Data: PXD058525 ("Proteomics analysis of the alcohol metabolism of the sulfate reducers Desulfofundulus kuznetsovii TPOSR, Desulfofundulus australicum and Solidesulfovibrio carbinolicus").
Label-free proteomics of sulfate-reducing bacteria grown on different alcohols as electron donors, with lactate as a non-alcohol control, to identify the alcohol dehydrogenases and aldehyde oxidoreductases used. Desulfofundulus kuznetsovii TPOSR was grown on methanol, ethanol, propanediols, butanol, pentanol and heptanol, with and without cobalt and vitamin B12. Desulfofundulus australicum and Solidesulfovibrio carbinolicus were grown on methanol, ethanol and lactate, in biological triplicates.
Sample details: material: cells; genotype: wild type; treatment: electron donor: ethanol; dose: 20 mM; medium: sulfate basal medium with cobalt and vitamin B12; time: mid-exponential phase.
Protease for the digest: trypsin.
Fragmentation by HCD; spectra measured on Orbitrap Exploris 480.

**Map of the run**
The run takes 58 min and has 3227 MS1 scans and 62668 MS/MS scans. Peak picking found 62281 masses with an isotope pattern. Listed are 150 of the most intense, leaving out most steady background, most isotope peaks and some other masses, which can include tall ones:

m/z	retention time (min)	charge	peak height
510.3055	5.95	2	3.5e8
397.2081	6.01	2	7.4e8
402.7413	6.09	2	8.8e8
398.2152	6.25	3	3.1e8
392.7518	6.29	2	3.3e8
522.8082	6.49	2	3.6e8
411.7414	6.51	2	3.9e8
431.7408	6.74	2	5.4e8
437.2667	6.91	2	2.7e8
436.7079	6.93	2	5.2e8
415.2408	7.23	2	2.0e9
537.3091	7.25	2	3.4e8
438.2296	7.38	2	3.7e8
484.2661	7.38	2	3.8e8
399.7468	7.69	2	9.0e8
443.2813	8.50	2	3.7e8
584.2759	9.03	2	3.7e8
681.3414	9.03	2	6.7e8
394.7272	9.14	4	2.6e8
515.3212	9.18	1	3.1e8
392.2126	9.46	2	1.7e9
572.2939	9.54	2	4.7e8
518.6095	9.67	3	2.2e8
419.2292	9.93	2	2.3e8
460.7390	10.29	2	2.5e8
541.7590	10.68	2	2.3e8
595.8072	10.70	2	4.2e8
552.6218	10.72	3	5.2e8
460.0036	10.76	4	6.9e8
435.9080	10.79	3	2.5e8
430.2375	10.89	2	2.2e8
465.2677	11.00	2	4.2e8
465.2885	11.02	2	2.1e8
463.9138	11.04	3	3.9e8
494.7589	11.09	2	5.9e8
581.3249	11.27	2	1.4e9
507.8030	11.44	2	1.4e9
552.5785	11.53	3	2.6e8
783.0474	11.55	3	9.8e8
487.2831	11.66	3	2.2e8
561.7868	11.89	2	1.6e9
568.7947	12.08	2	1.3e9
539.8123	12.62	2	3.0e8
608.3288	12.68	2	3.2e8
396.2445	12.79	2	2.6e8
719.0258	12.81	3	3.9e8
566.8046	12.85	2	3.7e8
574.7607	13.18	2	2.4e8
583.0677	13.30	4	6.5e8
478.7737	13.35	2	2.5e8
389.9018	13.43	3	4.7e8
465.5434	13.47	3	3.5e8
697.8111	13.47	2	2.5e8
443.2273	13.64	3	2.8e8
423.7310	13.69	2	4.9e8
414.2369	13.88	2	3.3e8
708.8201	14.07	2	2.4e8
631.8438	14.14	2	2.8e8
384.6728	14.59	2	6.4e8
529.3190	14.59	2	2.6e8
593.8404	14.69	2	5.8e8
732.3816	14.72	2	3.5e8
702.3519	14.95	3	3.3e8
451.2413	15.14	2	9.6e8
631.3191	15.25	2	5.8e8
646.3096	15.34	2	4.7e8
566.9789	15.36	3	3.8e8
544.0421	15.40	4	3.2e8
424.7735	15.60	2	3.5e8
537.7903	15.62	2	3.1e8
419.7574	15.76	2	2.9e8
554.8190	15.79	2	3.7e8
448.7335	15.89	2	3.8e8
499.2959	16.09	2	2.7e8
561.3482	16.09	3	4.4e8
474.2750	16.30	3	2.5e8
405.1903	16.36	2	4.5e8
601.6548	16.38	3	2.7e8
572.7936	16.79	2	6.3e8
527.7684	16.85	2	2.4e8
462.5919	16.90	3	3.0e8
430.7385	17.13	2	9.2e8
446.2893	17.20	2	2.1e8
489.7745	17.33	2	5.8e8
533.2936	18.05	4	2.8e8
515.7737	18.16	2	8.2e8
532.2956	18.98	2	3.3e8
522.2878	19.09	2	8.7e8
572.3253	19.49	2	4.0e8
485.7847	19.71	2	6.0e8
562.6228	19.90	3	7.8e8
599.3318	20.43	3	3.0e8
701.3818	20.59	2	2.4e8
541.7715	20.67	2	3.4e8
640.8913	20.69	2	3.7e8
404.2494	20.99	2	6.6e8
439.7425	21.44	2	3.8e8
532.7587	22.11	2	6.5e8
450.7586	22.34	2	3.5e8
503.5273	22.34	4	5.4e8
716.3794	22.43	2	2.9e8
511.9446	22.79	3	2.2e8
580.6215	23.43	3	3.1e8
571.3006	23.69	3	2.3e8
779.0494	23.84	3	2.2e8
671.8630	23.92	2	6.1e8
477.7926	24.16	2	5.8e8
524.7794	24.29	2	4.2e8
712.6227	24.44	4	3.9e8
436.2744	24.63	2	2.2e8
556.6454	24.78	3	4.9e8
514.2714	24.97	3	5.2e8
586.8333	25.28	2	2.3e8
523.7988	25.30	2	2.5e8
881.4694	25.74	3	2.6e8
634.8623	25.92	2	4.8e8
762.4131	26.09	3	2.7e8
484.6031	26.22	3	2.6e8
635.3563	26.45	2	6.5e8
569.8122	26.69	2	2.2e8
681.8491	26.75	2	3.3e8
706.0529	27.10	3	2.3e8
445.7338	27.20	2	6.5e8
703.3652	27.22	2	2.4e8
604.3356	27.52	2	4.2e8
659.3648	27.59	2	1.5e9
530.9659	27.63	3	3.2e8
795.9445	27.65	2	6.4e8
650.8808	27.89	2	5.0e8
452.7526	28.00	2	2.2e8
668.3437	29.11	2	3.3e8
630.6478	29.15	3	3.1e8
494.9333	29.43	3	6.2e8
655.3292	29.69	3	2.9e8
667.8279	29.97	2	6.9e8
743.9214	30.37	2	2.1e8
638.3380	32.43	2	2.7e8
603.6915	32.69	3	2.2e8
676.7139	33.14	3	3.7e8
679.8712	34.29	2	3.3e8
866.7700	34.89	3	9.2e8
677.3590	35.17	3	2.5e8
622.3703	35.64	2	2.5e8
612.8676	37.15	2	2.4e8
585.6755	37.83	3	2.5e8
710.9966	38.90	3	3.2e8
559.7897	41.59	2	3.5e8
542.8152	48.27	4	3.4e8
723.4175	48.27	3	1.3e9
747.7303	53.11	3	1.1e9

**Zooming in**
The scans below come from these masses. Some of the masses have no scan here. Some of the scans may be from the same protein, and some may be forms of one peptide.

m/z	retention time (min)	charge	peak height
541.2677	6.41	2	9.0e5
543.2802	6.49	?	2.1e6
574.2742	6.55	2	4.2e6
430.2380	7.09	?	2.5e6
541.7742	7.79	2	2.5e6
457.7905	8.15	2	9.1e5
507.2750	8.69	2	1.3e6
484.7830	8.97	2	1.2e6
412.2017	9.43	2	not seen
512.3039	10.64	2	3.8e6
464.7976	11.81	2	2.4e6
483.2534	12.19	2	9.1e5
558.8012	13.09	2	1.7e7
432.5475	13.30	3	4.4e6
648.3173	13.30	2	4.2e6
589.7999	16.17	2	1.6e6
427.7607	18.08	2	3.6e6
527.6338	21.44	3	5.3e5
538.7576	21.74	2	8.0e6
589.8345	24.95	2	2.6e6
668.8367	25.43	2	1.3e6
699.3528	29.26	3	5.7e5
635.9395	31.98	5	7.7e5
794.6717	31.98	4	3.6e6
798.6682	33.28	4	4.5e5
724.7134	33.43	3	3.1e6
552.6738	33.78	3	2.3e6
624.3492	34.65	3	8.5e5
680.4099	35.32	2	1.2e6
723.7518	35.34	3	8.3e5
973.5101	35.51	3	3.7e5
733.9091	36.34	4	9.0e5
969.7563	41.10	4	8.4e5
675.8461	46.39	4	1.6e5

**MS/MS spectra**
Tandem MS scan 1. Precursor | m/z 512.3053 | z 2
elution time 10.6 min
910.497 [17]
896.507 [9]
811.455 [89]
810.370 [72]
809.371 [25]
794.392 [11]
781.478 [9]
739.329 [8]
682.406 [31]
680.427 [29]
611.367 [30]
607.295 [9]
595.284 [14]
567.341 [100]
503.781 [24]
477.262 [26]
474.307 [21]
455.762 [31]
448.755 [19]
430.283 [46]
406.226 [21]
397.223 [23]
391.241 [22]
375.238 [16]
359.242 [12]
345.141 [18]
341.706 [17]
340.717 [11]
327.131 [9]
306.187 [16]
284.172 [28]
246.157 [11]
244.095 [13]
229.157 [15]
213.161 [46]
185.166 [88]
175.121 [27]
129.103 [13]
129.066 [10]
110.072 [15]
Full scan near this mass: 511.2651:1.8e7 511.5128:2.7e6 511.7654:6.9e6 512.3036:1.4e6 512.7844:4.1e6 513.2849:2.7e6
Peak identities:
imm. H 110.072
y1 175.121
a2 185.166
b2 213.161
y5 2+ 306.187
y6 2+ 341.706
y3 375.238
y7-H2O 2+ 397.223
y7 2+ 406.226
y8 2+ 455.762
y4 474.307
y5 611.367
y6 682.406
y7 811.455
Plausible peptides:
#1 LVEAHVTVR 0.99
Likely co-fragmented peptide: AGDTLHAIAR, 2+, precursor 512.78. Ions: b2 129.066, b3 244.095, y2 246.157, b4 345.141, y3 359.242, y4 430.283, y5 567.341, b6 595.284, y6 680.427, y7 781.478, y8 896.507

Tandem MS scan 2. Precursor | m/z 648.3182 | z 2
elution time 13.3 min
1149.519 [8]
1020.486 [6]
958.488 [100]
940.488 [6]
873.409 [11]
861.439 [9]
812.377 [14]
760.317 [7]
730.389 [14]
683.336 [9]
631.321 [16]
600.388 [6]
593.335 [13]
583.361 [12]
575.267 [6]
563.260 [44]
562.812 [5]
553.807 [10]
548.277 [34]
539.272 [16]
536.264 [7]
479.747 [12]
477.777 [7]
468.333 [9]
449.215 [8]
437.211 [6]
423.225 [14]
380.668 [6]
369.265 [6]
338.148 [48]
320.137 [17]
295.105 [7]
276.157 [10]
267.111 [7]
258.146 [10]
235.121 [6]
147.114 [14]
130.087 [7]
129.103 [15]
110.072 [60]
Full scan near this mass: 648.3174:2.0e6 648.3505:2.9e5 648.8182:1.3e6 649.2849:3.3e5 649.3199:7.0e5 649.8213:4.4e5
Peak identities:
imm. H 110.072
y1-H2O 129.103
y1-NH3 130.087
y1 147.114
int(HP) 235.121
y2-H2O 258.146
int(EH) 267.111
y2 276.157
b3-H2O 320.137
b3 338.148
b7 2+ 380.668
y3 423.225
b8 2+ 437.211
y8 2+ 479.747
int(PMHGL) 536.264
y9-H2O 2+ 539.272
y9 2+ 548.277
b10 2+ 575.267
y5 593.335
int(PMHGLF) 683.336
y6 730.389
b7 760.317
y7 861.439
b8 873.409
y8-H2O 940.488
y8 958.488
b9 1020.486
b10 1149.519
Plausible peptides:
#1 AEHPMHGLFEK 0.99

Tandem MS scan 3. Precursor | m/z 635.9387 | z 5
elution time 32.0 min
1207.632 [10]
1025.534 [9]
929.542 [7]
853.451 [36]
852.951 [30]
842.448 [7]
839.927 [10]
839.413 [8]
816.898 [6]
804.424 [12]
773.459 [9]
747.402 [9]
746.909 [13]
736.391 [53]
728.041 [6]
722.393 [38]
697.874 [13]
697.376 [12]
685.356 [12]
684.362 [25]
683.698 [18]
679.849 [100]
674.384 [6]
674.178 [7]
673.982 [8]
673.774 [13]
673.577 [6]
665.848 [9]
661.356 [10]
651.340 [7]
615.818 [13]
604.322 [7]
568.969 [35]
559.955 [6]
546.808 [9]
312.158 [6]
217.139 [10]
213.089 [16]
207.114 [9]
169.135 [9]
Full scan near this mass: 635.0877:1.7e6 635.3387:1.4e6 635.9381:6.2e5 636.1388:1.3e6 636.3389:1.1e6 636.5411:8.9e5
Peak identities:
int(PD) 213.089
int(PDV) 312.158
y9 2+ 546.808
y15 3+ 568.969
y10 2+ 604.322
b11 2+ 615.818
b12 2+ 651.340
y5 674.384
b13 2+ 679.849
y12 2+ 697.376
y12 2+ isotope 697.874
b14 2+ 736.391
y13 2+ 746.909
y6 773.459
y14 2+ 804.424
y15 2+ 852.951
y15 2+ isotope 853.451
y8 929.542
y28 3+ 1025.534
y10 1207.632
Plausible peptides:
#1 TRDERPLAAGYAGIPDVSVDYGVVEKLER 0.90

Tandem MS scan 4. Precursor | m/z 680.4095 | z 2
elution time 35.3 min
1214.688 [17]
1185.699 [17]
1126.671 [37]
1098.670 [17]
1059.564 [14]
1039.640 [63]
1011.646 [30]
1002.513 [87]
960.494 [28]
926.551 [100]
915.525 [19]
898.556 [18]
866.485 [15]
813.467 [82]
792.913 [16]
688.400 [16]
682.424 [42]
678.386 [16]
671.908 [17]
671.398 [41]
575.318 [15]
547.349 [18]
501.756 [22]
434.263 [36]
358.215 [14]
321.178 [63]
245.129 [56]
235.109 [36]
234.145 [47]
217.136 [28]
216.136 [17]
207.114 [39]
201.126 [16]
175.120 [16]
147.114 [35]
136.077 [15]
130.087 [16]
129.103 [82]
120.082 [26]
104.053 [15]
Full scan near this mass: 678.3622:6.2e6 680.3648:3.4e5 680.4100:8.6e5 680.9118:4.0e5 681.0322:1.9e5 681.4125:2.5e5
Peak identities:
imm. M 104.053
y1-H2O 129.103
y1-NH3 130.087
y1 147.114
int(LS) 201.126
y2-H2O 216.136
y2 234.145
y3 321.178
int(LLM) 358.215
y4 434.263
y5 547.349
parent-H2O 2+ 671.398
y6 678.386
b6 682.424
b7 813.467
a8 898.556
b8 926.551
a9 1011.646
b9 1039.640
a10 1098.670
b10 1126.671
Plausible peptides:
#1 IRDALLMLLSSK 0.99

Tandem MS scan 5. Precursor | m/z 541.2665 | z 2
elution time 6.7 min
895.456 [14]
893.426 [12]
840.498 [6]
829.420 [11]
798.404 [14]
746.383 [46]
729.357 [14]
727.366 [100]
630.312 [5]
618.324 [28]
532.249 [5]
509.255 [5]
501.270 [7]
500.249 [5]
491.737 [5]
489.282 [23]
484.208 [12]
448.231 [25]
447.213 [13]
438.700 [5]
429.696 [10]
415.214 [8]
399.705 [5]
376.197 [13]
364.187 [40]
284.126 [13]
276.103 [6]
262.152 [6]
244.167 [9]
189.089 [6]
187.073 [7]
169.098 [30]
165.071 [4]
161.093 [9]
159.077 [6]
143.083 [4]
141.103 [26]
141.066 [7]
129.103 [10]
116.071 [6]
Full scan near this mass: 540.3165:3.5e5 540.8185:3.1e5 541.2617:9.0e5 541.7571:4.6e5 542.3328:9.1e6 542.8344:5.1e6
Peak identities:
y1-H2O 129.103
int(PA-CO) 141.103
a2 159.077
int(PA) 169.098
b2 187.073
y2 244.167
b3 284.126
y6 2+ 364.187
y7 2+ 399.705
y8 2+ 448.231
int(PEEQ) 484.208
y4 501.270
y5 630.312
y6 727.366
y7 798.404
y8 895.456
Plausible peptides:
#1 ADPAPEEQPK 0.99

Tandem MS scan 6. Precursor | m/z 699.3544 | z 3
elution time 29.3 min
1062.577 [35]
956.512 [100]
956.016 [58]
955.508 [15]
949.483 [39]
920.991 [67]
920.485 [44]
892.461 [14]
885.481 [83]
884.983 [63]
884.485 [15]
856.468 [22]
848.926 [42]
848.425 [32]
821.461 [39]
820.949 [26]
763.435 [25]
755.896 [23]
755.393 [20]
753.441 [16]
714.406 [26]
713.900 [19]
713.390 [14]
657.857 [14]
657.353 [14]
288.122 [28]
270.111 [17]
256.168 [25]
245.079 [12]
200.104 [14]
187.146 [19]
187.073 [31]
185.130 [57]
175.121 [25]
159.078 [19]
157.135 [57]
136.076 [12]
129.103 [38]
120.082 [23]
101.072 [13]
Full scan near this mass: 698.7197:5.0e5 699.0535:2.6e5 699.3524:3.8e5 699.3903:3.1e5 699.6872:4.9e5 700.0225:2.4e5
Peak identities:
imm. F 120.082
imm. Y 136.076
a2 159.078
y1 175.121
b2 187.073
b3-H2O 270.111
b3 288.122
y14 2+ 755.393
y14 2+ isotope 755.896
y16 2+ 848.425
y16 2+ isotope 848.926
y7 892.461
y8 949.483
y9 1062.577
Plausible peptides:
#1 GETLGEGGYAVLGFTEKPDR 0.90

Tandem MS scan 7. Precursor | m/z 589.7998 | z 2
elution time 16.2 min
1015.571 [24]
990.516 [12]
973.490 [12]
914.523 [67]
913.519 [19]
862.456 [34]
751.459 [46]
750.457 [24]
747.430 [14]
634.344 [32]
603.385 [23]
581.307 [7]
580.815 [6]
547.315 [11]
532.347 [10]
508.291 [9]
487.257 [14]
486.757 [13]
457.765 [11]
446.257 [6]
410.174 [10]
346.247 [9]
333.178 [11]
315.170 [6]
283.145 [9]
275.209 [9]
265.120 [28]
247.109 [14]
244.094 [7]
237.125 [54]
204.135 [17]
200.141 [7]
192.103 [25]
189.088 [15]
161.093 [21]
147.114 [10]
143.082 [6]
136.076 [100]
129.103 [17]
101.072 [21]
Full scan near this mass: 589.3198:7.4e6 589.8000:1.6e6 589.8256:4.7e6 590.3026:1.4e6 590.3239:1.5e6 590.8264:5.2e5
Peak identities:
imm. Q 101.072
y1-H2O 129.103
y1 147.114
a2 161.093
b2 189.088
y2 204.135
y3-H2O 315.170
y3 333.178
y9-H2O 2+ 486.757
y9-H2O 2+ isotope 487.257
y5 547.315
y6 634.344
y7 747.430
y8 862.456
y9-NH3 973.490
y9 990.516
Plausible peptides:
#1 TSQDLSTLEGK 0.99
Likely co-fragmented peptide: YTYFASVAKK, 2+, precursor 589.32. Ions: b2 265.120, y2 275.209, y3 346.247, y5 532.347, y6 603.385, y7 750.457, y8 913.519

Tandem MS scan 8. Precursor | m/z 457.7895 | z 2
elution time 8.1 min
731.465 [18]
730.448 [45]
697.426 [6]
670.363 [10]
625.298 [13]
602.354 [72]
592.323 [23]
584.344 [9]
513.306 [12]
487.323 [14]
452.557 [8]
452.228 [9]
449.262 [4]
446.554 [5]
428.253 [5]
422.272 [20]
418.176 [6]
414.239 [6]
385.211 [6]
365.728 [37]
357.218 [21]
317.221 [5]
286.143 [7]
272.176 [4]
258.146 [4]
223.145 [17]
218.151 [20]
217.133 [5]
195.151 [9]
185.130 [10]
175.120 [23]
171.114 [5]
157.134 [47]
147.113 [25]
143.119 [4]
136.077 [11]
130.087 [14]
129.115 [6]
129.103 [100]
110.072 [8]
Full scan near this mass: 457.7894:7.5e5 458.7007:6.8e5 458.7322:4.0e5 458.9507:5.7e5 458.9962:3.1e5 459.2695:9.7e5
Peak identities:
y1-H2O 129.103
y1-NH3 130.087
int(VA-CO) 143.119
y1 147.113
a2 157.134
int(VA) 171.114
b2 185.130
int(DVA) 286.143
y3 317.221
y7-NH3 2+ 357.218
y7 2+ 365.728
int(KDVA) 414.239
y8 2+ 422.272
b4 428.253
y5 487.323
y6-H2O 584.344
y6 602.354
y7 730.448
Plausible peptides:
#1 AIKDVAGIK 0.95

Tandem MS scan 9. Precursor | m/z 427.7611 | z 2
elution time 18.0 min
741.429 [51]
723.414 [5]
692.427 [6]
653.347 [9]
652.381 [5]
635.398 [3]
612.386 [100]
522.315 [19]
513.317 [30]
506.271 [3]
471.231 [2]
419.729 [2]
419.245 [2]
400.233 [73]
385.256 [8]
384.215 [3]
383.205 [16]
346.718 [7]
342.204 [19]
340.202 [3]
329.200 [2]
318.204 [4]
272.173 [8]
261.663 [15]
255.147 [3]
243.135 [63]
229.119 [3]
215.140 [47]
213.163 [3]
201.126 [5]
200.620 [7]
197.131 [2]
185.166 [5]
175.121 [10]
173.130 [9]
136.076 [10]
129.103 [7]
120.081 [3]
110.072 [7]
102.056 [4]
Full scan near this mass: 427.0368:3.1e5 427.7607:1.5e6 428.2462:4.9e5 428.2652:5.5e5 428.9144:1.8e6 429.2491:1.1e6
Peak identities:
imm. E 102.056
y1 175.121
int(VL-CO) 185.166
y4 2+ 200.620
int(EV-CO) 201.126
int(VL) 213.163
a2 215.140
int(EV) 229.119
b2 243.135
b3 342.204
y4-NH3 383.205
y4 400.233
parent-NH3 2+ 419.245
y5 513.317
y6 612.386
y7-H2O 723.414
y7 741.429
Plausible peptides:
#1 IEVLPGAR 0.99
Likely co-fragmented peptide: YGIHLPR, 2+, precursor 428.25. Ions: y2 272.173, y3 385.256, y4 522.315, y5 635.398, y6 692.427

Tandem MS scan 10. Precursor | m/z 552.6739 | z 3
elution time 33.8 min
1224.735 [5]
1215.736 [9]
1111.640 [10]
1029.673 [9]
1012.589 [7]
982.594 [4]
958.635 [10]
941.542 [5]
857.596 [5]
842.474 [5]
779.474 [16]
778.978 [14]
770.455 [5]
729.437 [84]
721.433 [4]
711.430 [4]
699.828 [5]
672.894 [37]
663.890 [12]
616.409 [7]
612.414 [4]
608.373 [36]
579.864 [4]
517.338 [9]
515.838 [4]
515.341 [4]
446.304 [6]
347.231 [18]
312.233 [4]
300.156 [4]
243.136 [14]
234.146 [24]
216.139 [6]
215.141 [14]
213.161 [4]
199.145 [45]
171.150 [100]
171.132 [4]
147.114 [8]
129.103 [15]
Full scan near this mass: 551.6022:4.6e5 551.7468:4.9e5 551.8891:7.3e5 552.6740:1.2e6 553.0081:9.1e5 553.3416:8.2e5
Peak identities:
y1-H2O 129.103
y1 147.114
a2 171.150
b2 199.145
int(VL) 213.161
y4-NH3 2+ 215.141
y2-H2O 216.139
y2 234.146
int(LE) 243.136
int(LEG) 300.156
b3 312.233
y3 347.231
y4 446.304
y10 2+ 515.341
y10 2+ isotope 515.838
y5 517.338
y11 2+ 579.864
y12 2+ 608.373
y6 616.409
y13-H2O 2+ 663.890
y13 2+ 672.894
y14 2+ 729.437
y15-NH3 2+ 770.455
y15 2+ 778.978
y15 2+ isotope 779.474
y8 857.596
y9 958.635
y10 1029.673
y12 1215.736
Plausible peptides:
#1 VVLEGEATKLVAVLSK 0.99

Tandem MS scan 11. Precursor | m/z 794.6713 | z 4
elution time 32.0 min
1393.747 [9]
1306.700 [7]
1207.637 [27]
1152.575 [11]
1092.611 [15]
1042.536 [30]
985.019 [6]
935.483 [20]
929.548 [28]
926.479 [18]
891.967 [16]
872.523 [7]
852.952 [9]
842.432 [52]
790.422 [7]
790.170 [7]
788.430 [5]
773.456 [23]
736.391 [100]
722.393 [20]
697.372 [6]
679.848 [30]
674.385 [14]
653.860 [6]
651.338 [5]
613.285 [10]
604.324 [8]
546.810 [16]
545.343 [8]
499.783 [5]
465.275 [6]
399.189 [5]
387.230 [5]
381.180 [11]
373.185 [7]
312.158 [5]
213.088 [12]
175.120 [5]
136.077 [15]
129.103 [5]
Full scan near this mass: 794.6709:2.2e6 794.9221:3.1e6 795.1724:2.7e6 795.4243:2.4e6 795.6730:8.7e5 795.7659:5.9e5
The same neutral mass as scan 3, at another charge and at about the same time. The peaks in common include that scan's y5, y6, y8, y9 2+, y10, y10 2+, y12 2+ and y15 2+.
Peak identities:
imm. Y 136.077
y1 175.120
int(PD) 213.088
int(PDV) 312.158
b3 373.185
y6 2+ 387.230
int(PDVS) 399.189
y8 2+ 465.275
y4 545.343
y9 2+ 546.810
y10 2+ 604.324
int(PDVSVD) 613.285
b12 2+ 651.338
y11 2+ 653.860
y5 674.385
b13 2+ 679.848
y12 2+ 697.372
b14 2+ 736.391
y6 773.456
parent-H2O 4+ 790.170
parent-NH3 4+ 790.422
b16 2+ 842.432
y15 2+ 852.952
y7 872.523
b17 2+ 891.967
b18-H2O 2+ 926.479
y8 929.548
b18 2+ 935.483
b19 2+ 985.019
b20 2+ 1042.536
y9 1092.611
b22 2+ 1152.575
y10 1207.637
y11 1306.700
y12 1393.747
Plausible peptides:
#1 TRDERPLAAGYAGIPDVSVDYGVVEKLER 0.99

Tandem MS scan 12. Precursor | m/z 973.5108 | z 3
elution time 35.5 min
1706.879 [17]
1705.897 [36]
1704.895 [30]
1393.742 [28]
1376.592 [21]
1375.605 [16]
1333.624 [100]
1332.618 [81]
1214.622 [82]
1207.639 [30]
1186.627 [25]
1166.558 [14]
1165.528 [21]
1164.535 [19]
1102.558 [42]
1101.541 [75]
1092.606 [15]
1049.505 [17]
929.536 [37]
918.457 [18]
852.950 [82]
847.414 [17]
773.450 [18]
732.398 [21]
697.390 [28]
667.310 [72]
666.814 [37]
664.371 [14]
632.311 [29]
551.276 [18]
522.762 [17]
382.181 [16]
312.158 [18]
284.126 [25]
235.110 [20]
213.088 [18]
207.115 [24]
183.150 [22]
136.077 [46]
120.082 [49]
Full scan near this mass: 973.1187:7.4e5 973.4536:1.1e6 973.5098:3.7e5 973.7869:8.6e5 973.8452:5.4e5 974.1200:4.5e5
Compared with scan 11, this peptide measures about 257.15 Da lighter. The peaks in common include that scan's y6, y9, y10, y12 and y15 2+. Shifted by that mass, divided by the ion's charge: that scan's b12 2+ to 522.762 (b10 2+ here), b13 2+ to 551.276 (b11 2+ here).
Peak identities:
imm. Y 136.077
int(PDV) 312.158
b10 2+ 522.762
b11 2+ 551.276
y6 773.450
y15 2+ 852.950
y9 1092.606
b11 1101.541
a12 1186.627
y10 1207.639
b12 1214.622
y12 1393.742
y15 1704.895
y15 isotope 1705.897
Plausible peptides:
#1 DERPLAAGYAGIPDVSVDYGVVEKLER 0.90
Likely co-fragmented peptide: AYFFDDKGGSTEGPIPADMADDVETLR, 3+, precursor 973.11. Ions: b2 235.110, b3 382.181, y6 732.398, y8 918.457, y9 1049.505, y10 1164.535, y12 1332.618

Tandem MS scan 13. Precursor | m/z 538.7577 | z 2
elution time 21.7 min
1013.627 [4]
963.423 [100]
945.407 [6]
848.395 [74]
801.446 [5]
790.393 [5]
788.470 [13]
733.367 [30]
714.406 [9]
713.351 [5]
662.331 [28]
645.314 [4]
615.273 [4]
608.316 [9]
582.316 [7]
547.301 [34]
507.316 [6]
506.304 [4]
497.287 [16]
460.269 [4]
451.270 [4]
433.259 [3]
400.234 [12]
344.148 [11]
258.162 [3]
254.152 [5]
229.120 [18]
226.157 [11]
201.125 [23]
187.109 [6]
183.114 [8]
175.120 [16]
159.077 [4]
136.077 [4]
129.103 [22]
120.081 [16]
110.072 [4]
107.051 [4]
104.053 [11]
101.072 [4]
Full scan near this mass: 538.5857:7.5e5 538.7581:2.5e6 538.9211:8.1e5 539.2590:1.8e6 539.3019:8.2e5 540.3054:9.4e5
Peak identities:
y1 175.120
a2 201.125
b2 229.120
b3 344.148
y3 460.269
y4 547.301
y5 662.331
y6 733.367
y7 848.395
y8-H2O 945.407
y8 963.423
Plausible peptides:
#1 IDDADSWVR 0.99
Likely co-fragmented peptide: HVLTMMAQLDPKPGKPYVK, 4+, precursor 539.05. Ions: b4 451.270, y4 506.304, b6 713.351, y7 788.470, y9 1013.627

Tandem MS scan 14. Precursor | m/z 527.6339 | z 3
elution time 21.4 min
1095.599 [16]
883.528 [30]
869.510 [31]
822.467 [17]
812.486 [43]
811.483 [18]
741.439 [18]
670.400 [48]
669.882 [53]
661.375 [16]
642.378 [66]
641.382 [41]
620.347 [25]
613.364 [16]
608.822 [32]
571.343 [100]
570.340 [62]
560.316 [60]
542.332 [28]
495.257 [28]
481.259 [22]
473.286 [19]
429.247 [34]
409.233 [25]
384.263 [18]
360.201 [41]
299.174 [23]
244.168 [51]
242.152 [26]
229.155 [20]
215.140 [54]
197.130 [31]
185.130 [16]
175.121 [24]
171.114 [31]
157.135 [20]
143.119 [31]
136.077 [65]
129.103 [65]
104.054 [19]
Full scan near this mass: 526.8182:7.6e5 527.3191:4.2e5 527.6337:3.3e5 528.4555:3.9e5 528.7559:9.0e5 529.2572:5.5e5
Peak identities:
y1-H2O 129.103
a2 215.140
int(AIG) 242.152
y2 244.168
int(IGQ) 299.174
y4 429.247
y5 542.332
y6 613.364
y11 2+ 620.347
y12-NH3 2+ 661.375
y12 2+ 669.882
y7 741.439
Plausible peptides:
#1 EIVDRLNQAIGQPK 0.99

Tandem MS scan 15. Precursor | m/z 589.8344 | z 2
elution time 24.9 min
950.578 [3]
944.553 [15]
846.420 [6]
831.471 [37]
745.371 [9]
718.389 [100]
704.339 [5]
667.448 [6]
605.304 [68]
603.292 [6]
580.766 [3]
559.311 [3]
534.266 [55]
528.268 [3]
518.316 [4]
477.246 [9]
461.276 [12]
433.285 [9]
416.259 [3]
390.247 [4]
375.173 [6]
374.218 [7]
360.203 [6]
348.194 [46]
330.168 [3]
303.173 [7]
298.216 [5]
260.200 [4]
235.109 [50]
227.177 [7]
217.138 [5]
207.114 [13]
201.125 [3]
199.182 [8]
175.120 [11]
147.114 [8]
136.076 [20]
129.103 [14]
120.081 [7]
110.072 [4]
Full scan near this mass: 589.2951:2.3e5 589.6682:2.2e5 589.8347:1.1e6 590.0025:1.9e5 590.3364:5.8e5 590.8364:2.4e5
Peak identities:
imm. Y 136.076
y1 175.120
int(LI-CO) 199.182
a2 207.114
int(LI) 227.177
b2 235.109
int(ALI) 298.216
b3 348.194
a4 433.285
b4 461.276
y5 477.246
y6 534.266
y7 605.304
y8 718.389
y9 831.471
y10 944.553
Plausible peptides:
#1 YALILAGGSGTR 0.99

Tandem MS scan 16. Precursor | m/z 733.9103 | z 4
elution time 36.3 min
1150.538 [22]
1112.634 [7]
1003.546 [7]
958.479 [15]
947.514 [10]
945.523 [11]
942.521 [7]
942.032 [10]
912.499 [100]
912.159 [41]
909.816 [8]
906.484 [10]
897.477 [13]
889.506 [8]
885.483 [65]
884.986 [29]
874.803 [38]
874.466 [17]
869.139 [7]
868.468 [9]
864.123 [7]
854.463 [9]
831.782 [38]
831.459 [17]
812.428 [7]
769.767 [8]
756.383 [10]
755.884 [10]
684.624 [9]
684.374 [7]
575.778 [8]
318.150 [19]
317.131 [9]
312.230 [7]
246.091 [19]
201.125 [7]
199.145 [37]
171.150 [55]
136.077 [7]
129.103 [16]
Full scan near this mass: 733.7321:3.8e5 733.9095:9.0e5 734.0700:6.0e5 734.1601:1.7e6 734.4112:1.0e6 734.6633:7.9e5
Peak identities:
y1-H2O 129.103
a2 171.150
b2 199.145
b3 312.230
y25 4+ 684.374
y25 4+ isotope 684.624
y13 2+ 755.884
y13 2+ isotope 756.383
y14 2+ 812.428
y23 3+ 831.459
y24 3+ 874.466
y24 3+ isotope 874.803
y16 2+ 897.477
y25 3+ 912.159
y25 3+ isotope 912.499
y8 958.479
y18 2+ 1003.546
Plausible peptides:
#1 VVLEGEATKLVAVLSKAEHPMHGLFEK 0.90

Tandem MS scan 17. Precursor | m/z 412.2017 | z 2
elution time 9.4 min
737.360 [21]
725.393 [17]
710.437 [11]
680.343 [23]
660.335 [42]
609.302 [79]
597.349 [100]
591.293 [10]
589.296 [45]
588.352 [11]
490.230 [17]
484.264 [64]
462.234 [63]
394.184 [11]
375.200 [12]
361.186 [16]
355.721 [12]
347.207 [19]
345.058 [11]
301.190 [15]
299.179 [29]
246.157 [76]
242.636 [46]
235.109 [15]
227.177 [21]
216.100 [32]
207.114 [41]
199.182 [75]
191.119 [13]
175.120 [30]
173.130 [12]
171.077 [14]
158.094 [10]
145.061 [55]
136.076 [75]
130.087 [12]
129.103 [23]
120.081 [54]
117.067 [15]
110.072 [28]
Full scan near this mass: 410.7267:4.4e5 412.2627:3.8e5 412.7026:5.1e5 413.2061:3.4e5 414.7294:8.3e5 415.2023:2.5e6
Peak identities:
imm. Y 136.076
y1-NH3 158.094
y1 175.120
a2 207.114
b2 235.109
y2 246.157
y3 375.200
y4 490.230
y5 589.296
y6 660.335
Plausible peptides:
#1 YAVDEAR 0.98

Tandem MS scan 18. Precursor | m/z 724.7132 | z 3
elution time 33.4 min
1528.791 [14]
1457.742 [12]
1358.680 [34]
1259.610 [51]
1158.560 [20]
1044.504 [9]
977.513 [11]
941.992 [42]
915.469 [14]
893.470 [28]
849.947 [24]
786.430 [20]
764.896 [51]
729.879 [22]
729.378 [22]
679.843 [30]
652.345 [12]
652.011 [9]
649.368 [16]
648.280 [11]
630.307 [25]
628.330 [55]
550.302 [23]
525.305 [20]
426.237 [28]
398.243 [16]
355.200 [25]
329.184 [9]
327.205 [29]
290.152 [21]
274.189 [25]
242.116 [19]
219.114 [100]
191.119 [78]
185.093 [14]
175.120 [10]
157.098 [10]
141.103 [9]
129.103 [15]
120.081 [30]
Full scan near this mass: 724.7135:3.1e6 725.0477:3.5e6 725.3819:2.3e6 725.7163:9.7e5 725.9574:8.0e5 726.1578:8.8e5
Peak identities:
imm. F 120.081
int(PS-CO) 157.098
y1 175.120
int(PS) 185.093
a2 191.119
b2 219.114
int(PSG) 242.116
y2 274.189
b3 290.152
int(SGIA) 329.184
int(PSGI) 355.200
int(PSGIA) 426.237
int(PSGIAV) 525.305
y4 550.302
y17 3+ 628.330
y10 2+ 630.307
y5 649.368
y18 3+ 652.011
y18 3+ isotope 652.345
y11 2+ 679.843
y12 2+ 729.378
y12 2+ isotope 729.879
y13 2+ 764.896
y6 786.430
y15 2+ 849.947
y16 2+ 893.470
y7 915.469
y17 2+ 941.992
y18 2+ 977.513
y9 1158.560
y10 1259.610
y11 1358.680
y12 1457.742
y13 1528.791
Plausible peptides:
#1 AFAPSGIAVVTNEEHVFEVR 0.99

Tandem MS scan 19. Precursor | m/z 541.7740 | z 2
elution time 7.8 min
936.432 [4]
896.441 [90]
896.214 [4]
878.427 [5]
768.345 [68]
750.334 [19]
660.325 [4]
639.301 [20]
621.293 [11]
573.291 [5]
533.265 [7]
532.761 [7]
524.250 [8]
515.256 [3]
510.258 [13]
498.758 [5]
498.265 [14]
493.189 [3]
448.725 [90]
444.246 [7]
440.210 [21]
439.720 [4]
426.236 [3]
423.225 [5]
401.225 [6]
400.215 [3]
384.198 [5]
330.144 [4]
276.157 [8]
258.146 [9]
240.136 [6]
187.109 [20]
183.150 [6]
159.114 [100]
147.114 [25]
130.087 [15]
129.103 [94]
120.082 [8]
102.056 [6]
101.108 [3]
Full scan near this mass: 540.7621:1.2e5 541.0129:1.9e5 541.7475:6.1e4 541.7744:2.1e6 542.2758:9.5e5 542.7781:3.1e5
Peak identities:
imm. K 101.108
imm. E 102.056
imm. F 120.082
y1-H2O 129.103
y1-NH3 130.087
y1 147.114
a2 159.114
b2 187.109
y2-H2O 258.146
y2 276.157
y3 423.225
b4-H2O 426.236
y7-H2O 2+ 439.720
y7-NH3 2+ 440.210
b4 444.246
y7 2+ 448.725
y4 510.258
parent-NH3 2+ 533.265
b5 573.291
y5-H2O 621.293
y5 639.301
b6 660.325
y6-H2O 750.334
y6 768.345
y7-H2O 878.427
y7 896.441
b8 936.432
Plausible peptides:
#1 SVKEESFEK 0.99

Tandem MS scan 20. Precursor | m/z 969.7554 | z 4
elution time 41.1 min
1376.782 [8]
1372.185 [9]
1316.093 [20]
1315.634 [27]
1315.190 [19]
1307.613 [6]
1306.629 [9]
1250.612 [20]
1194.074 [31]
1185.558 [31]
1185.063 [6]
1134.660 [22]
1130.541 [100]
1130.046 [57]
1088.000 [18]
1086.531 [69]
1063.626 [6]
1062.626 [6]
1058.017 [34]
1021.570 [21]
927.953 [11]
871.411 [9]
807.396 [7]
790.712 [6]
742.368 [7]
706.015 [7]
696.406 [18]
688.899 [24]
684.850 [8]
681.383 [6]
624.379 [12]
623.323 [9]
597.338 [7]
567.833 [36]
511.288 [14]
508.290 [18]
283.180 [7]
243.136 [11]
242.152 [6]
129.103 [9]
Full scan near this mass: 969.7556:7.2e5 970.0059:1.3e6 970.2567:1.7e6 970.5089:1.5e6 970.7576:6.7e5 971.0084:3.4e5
Peak identities:
int(IQ) 242.152
int(EI) 243.136
int(PGK) 283.180
y4 508.290
b10 2+ 511.288
b11 2+ 567.833
b6 597.338
y5 623.323
b12 2+ 624.379
int(PVEIIE) 681.383
y11 2+ 684.850
b13 2+ 688.899
b7 696.406
y12 2+ 742.368
y14 2+ 871.411
y15 2+ 927.953
b10 1021.570
y17 2+ 1058.017
y18 2+ 1086.531
y19 2+ 1130.046
y19 2+ isotope 1130.541
b11 1134.660
y20-H2O 2+ 1185.063
y20-NH3 2+ 1185.558
y20 2+ 1194.074
y21 2+ 1250.612
y22-NH3 2+ 1306.629
b13 1376.782
Plausible peptides:
#1 LSNPGKVPVEIIEIQSGPYLEEDDIVRFDDIYGR 0.90

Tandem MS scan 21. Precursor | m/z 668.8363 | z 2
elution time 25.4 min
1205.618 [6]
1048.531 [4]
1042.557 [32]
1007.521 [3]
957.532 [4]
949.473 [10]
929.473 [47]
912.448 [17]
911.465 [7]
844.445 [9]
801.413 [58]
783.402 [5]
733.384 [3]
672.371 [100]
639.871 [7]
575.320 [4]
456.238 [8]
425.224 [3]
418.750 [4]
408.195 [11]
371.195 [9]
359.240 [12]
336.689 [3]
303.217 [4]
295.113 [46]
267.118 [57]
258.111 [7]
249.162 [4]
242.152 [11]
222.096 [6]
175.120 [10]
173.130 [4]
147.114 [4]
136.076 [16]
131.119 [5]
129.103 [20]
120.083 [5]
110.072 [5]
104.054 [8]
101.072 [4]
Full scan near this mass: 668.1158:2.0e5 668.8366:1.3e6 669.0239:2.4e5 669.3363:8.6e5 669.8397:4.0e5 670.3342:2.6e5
Peak identities:
imm. Q 101.072
imm. M 104.054
imm. Y 136.076
y1 175.120
int(LQ) 242.152
int(QE) 258.111
a2 267.118
b2 295.113
y6 2+ 336.689
y3 359.240
int(LQE) 371.195
b3 408.195
y8-H2O 2+ 456.238
y5 575.320
y6 672.371
y7-H2O 783.402
y7 801.413
y8-H2O 911.465
y8-NH3 912.448
y8 929.473
y9 1042.557
y10 1205.618
Plausible peptides:
#1 MYLQEPTDALR 0.99

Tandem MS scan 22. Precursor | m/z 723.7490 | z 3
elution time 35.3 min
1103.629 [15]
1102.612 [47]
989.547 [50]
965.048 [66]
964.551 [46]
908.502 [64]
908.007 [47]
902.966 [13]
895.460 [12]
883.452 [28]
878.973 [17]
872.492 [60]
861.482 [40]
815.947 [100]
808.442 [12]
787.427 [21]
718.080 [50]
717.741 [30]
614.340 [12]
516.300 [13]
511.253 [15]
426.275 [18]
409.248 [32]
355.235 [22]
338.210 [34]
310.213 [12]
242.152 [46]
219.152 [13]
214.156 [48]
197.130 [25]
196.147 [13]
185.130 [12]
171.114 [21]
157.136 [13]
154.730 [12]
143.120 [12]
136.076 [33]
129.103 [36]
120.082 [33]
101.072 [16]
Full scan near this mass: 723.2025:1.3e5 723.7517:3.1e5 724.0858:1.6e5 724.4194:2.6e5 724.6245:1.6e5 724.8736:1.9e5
Peak identities:
a1 101.072
y1-H2O 129.103
int(LG-CO) 143.120
int(LA-CO) 157.136
int(LG) 171.114
int(LA) 185.130
a2 214.156
b2 242.152
b3-NH3 338.210
b3 355.235
b4-NH3 409.248
b4 426.275
parent-H2O 3+ 717.741
parent-NH3 3+ 718.080
y15 2+ 787.427
y16 2+ 815.947
y8 861.482
y17 2+ 872.492
y18 2+ 908.007
y18 2+ isotope 908.502
y19 2+ 964.551
y19 2+ isotope 965.048
y9 989.547
y10 1102.612
Plausible peptides:
#1 QLLALGGEATLLQSTAERVAK 0.90

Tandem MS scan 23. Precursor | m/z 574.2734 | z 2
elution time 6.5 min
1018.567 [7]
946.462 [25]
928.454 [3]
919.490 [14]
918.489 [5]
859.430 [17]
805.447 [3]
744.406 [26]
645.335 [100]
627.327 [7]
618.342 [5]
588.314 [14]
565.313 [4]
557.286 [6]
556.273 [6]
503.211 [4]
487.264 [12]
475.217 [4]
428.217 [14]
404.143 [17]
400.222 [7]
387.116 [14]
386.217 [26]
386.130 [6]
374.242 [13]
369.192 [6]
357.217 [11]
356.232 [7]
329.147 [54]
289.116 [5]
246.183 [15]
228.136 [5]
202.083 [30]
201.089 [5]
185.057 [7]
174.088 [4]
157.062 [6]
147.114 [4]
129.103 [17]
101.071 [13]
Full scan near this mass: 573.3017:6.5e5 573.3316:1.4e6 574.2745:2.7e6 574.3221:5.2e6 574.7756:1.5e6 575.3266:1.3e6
Peak identities:
a2 174.088
b2-NH3 185.057
b2 202.083
b3 289.116
y4-NH3 369.192
b4-H2O 386.130
y4 386.217
b4-NH3 387.116
b4 404.143
a5 475.217
y5 487.264
b5 503.211
y6 588.314
y7-H2O 627.327
y7 645.335
y8 744.406
y9 859.430
y10-H2O 928.454
y10 946.462
Plausible peptides:
#1 SNSDVGTTPGGR 0.99

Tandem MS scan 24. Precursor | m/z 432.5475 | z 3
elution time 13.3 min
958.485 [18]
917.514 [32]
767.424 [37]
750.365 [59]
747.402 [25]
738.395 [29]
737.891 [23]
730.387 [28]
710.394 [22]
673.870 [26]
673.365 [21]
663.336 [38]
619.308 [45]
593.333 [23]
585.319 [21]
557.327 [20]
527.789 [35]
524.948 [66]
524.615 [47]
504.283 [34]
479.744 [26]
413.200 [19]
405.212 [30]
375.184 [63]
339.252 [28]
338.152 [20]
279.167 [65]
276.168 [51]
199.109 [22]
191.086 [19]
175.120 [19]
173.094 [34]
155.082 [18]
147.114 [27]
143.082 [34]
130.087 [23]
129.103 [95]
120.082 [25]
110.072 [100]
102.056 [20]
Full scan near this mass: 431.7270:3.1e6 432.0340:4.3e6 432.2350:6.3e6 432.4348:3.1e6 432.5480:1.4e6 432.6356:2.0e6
Same neutral mass as scan 2, at another charge and at about the same time. Shared peaks include that scan's b3, y1, y5, y6, y8 and y8 2+.
Peak identities:
imm. E 102.056
imm. H 110.072
imm. F 120.082
y1-H2O 129.103
y1-NH3 130.087
y1 147.114
a2 173.094
b3 338.152
y3-H2O 405.212
y8 2+ 479.744
y5 593.333
y6 730.387
y8 958.485
Plausible peptides:
#1 AEHPMHGLFEK 0.90
Likely co-fragmented peptide: SMRPLPEKYHGLKDVETR, 5+, precursor 432.03. Ions: y1 175.120, y2 276.168, b3 375.184, y4 504.283, b5 585.319, y5 619.308, y6 747.402, y8 917.514

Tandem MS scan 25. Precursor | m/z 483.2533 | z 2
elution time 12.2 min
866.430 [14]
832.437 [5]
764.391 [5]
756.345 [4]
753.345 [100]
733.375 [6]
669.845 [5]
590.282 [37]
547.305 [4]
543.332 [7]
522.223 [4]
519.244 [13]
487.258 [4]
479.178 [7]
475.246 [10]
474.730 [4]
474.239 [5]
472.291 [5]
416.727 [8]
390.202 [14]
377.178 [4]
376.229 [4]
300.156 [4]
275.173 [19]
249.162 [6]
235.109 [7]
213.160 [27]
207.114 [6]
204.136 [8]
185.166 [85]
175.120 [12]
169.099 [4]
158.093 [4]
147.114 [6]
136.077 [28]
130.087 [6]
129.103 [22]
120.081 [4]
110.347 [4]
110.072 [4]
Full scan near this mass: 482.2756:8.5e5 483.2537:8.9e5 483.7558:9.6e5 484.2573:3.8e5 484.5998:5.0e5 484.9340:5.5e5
Peak identities: nothing assigned
Plausible peptides: unidentified

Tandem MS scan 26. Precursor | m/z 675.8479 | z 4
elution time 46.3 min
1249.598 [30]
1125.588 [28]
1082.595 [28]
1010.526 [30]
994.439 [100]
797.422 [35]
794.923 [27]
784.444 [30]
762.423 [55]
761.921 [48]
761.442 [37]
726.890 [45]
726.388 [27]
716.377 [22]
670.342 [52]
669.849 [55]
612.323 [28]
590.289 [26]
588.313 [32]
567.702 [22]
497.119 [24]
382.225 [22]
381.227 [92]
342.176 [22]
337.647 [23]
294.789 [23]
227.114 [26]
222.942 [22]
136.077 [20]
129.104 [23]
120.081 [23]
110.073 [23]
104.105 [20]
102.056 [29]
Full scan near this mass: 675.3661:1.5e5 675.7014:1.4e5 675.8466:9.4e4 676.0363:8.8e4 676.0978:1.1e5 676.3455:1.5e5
Peak identities:
imm. E 102.056
imm. F 120.081
imm. Y 136.077
y6 2+ 381.227
y10 2+ 588.313
y11 2+ 669.849
y12 2+ 726.388
y12 2+ isotope 726.890
y6 761.442
y14 2+ 797.422
b8 994.439
b11 1249.598
Plausible peptides:
#1 DYRPDFAELAALYDAIDPAVYRR 0.90

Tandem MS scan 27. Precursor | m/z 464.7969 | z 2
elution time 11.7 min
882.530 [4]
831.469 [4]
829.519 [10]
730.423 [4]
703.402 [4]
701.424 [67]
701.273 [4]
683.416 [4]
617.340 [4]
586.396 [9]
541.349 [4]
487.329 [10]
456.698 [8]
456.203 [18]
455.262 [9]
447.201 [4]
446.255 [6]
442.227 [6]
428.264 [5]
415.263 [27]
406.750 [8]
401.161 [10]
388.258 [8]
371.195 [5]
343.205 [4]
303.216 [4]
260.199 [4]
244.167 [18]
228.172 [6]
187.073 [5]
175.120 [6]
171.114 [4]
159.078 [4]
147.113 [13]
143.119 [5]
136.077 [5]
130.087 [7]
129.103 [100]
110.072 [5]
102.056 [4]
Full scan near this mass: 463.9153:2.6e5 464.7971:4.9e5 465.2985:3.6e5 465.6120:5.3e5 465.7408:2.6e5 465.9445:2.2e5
Peak identities:
y1-H2O 129.103
y1-NH3 130.087
y1 147.113
b2 228.172
y5 2+ 244.167
y2 260.199
int(DVVG) 371.195
y4 388.258
y8-NH3 2+ 406.750
y8 2+ 415.263
y5 487.329
y6 586.396
y7-H2O 683.416
y7 701.424
y8 829.519
Plausible peptides:
#1 VKDVVGALK 0.99

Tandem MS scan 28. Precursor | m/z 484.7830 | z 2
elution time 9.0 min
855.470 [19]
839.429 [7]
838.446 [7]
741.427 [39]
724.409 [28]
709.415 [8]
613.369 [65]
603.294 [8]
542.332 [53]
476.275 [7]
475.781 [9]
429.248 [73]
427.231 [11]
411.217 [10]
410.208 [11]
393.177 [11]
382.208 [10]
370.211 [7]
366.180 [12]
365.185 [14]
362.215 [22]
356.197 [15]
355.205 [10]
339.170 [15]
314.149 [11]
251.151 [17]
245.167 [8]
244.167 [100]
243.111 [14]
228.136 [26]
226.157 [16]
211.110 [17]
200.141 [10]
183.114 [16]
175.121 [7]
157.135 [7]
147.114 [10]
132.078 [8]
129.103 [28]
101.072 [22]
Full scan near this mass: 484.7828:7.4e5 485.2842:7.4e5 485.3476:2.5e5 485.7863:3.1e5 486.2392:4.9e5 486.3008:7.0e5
Against scan 14, the neutral mass is about 612.33 Da lighter. The peaks in common include that scan's y2, y4, y5, y6 and y7.
Peak identities:
imm. Q 101.072
y1-H2O 129.103
y1 147.114
a2 200.141
b2-NH3 211.110
y2-H2O 226.157
b2 228.136
int(NQ) 243.111
y2 244.167
int(NQA) 314.149
b3-NH3 339.170
y3-NH3 355.205
b3 356.197
int(QAIG) 370.211
b4-NH3 410.208
b4 427.231
y4 429.248
parent-H2O 2+ 475.781
parent-NH3 2+ 476.275
y5 542.332
y6 613.369
y7-NH3 724.409
y7 741.427
y8-NH3 838.446
y8 855.470
Plausible peptides:
#1 LNQAIGQPK 0.99

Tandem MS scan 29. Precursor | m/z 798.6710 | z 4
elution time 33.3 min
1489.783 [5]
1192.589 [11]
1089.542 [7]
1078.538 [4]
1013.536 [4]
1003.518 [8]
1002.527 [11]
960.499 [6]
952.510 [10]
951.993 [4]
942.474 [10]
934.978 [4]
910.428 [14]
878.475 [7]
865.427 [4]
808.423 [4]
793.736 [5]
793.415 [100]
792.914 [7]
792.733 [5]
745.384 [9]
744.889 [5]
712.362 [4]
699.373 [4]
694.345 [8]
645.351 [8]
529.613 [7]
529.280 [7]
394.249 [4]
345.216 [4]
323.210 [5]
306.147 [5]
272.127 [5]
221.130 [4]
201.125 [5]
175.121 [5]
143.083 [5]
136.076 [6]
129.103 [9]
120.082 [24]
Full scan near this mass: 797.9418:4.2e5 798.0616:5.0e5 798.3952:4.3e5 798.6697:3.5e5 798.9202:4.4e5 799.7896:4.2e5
Peak identities:
imm. F 120.082
imm. Y 136.076
b2 143.083
y1 175.121
int(VT) 201.125
b3 272.127
int(TFG) 306.147
int(PPK) 323.210
int(PPKA) 394.249
y14 3+ 529.280
y14 3+ isotope 529.613
y5 645.351
b7 699.373
y13 2+ 744.889
y14 2+ 793.415
y6 808.423
y7 865.427
y16 2+ 878.475
b9 942.474
y17 2+ 951.993
y18 2+ 1002.527
b10 1089.542
y10 1192.589
Plausible peptides:
#1 AAELAKDGWFVTFGIPPKAPETGYGYIHR 0.99

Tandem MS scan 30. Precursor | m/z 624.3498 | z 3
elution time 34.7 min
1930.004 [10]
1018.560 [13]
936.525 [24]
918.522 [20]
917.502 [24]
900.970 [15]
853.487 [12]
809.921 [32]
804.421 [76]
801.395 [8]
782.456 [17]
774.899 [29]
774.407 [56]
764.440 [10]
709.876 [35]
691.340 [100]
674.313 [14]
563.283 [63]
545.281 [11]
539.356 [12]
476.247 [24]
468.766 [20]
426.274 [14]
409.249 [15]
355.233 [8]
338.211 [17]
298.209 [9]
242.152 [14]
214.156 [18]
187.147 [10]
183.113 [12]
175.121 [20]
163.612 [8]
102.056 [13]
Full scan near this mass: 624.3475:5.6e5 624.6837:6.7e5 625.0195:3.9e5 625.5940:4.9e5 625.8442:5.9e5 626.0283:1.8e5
Relative to scan 22, the neutral mass is about 298.20 Da lighter. The peaks in common include that scan's b2, b3 and b4. Moved by the same mass: that scan's y8 to 563.283 (y5 here), y9 to 691.340 (y6 here), y10 to 804.421 (y7 here).
Peak identities:
imm. E 102.056
y1 175.121
a2 214.156
b2 242.152
b3-NH3 338.211
b3 355.233
b4-NH3 409.249
b4 426.274
y4 476.247
b5 539.356
y5-H2O 545.281
y5 563.283
y6-NH3 674.313
y6 691.340
b8-H2O 764.440
b8 782.456
y7 804.421
b9 853.487
y8 917.502
b10-H2O 936.525
y9 1018.560
Plausible peptides:
#1 QLLALGGEATLLQSTAER 0.99

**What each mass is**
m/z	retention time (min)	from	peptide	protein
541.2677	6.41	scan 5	ADPAPEEQPK	Flagellar protein FliL (A0A4P6HQG8)
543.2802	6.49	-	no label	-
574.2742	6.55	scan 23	SNSDVGTTPGGR	mannose-1-phosphate guanylyltransferase (A0A4P6HK04)
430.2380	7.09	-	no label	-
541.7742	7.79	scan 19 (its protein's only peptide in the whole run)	SVKEESFEK	xseB (rests on one peptide)
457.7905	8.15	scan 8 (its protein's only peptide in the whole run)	AIKDVAGIK	asd (rests on one peptide)
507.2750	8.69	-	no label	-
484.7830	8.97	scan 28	LNQAIGQPK	Flagellar protein FliL (A0A4P6HQG8)
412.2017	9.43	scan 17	YAVDEAR	Uncharacterized protein (A0A4P6I1A3)
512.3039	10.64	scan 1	LVEAHVTVR	mannose-1-phosphate guanylyltransferase (A0A4P6HK04)
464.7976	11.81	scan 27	VKDVVGALK	mannose-1-phosphate guanylyltransferase (A0A4P6HK04)
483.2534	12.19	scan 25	no label	-
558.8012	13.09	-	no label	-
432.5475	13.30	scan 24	AEHPMHGLFEK	Cytoplasmic protein (A0A4P6I0E6)
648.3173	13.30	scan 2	AEHPMHGLFEK	Cytoplasmic protein (A0A4P6I0E6)
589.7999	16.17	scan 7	TSQDLSTLEGK	Flagellar protein FliL (A0A4P6HQG8)
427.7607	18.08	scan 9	IEVLPGAR	mannose-1-phosphate guanylyltransferase (A0A4P6HK04)
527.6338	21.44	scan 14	EIVDRLNQAIGQPK	Flagellar protein FliL (A0A4P6HQG8)
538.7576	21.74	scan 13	IDDADSWVR	mannose-1-phosphate guanylyltransferase (A0A4P6HK04)
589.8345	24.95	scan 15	YALILAGGSGTR	mannose-1-phosphate guanylyltransferase (A0A4P6HK04)
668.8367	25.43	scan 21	MYLQEPTDALR	Uncharacterized protein (A0A4P6I1A3)
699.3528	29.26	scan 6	GETLGEGGYAVLGFTEKPDR	mannose-1-phosphate guanylyltransferase (A0A4P6HK04)
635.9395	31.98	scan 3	TRDERPLAAGYAGIPDVSVDYGVVEKLER	mannose-1-phosphate guanylyltransferase (A0A4P6HK04)
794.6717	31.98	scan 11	TRDERPLAAGYAGIPDVSVDYGVVEKLER	mannose-1-phosphate guanylyltransferase (A0A4P6HK04)
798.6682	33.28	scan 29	AAELAKDGWFVTFGIPPKAPETGYGYIHR	mannose-1-phosphate guanylyltransferase (A0A4P6HK04)
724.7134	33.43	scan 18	AFAPSGIAVVTNEEHVFEVR	mannose-1-phosphate guanylyltransferase (A0A4P6HK04)
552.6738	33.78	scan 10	VVLEGEATKLVAVLSK	Cytoplasmic protein (A0A4P6I0E6)
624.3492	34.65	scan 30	QLLALGGEATLLQSTAER	mannose-1-phosphate guanylyltransferase (A0A4P6HK04)
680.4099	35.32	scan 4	IRDALLMLLSSK	Flagellar protein FliL (A0A4P6HQG8)
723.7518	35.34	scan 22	QLLALGGEATLLQSTAERVAK	mannose-1-phosphate guanylyltransferase (A0A4P6HK04)
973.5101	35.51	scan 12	DERPLAAGYAGIPDVSVDYGVVEKLER	mannose-1-phosphate guanylyltransferase (A0A4P6HK04)
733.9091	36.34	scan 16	VVLEGEATKLVAVLSKAEHPMHGLFEK	Cytoplasmic protein (A0A4P6I0E6)
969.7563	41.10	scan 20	LSNPGKVPVEIIEIQSGPYLEEDDIVRFDDIYGR	mannose-1-phosphate guanylyltransferase (A0A4P6HK04)
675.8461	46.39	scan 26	DYRPDFAELAALYDAIDPAVYRR	Uncharacterized protein (A0A4P6I1A3)

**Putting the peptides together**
- Scans 1, 3, 6, 9, 11, 12, 13, 15, 18, 20, 22, 23, 27, 29 and 30: 14 peptides of mannose-1-phosphate guanylyltransferase (C3Y92_08215, A0A4P6HK04, Solidesulfovibrio carbinolicus). These scans cover residues 2-25, 37-77, 129-137, 142-190, 233-261, 342-350, 356-364, 384-391 and 438-471 of its 477 residues.
- Scans 2, 10, 16 and 24: 3 peptides of Cytoplasmic protein (C3Y92_08015, A0A4P6I0E6, Solidesulfovibrio carbinolicus). These scans cover residues 36-62 of its 116 residues.
- Scans 4, 5, 7, 14 and 28: 5 peptides of Flagellar protein FliL (C3Y92_19880, A0A4P6HQG8, Solidesulfovibrio carbinolicus). These scans cover residues 2-11, 145-167 and 173-186 of its 198 residues.
- Scans 17, 21 and 26: 3 peptides of Uncharacterized protein (C3Y92_10050, A0A4P6I1A3, Solidesulfovibrio carbinolicus). These scans cover residues 75-81 and 156-189 of its 300 residues.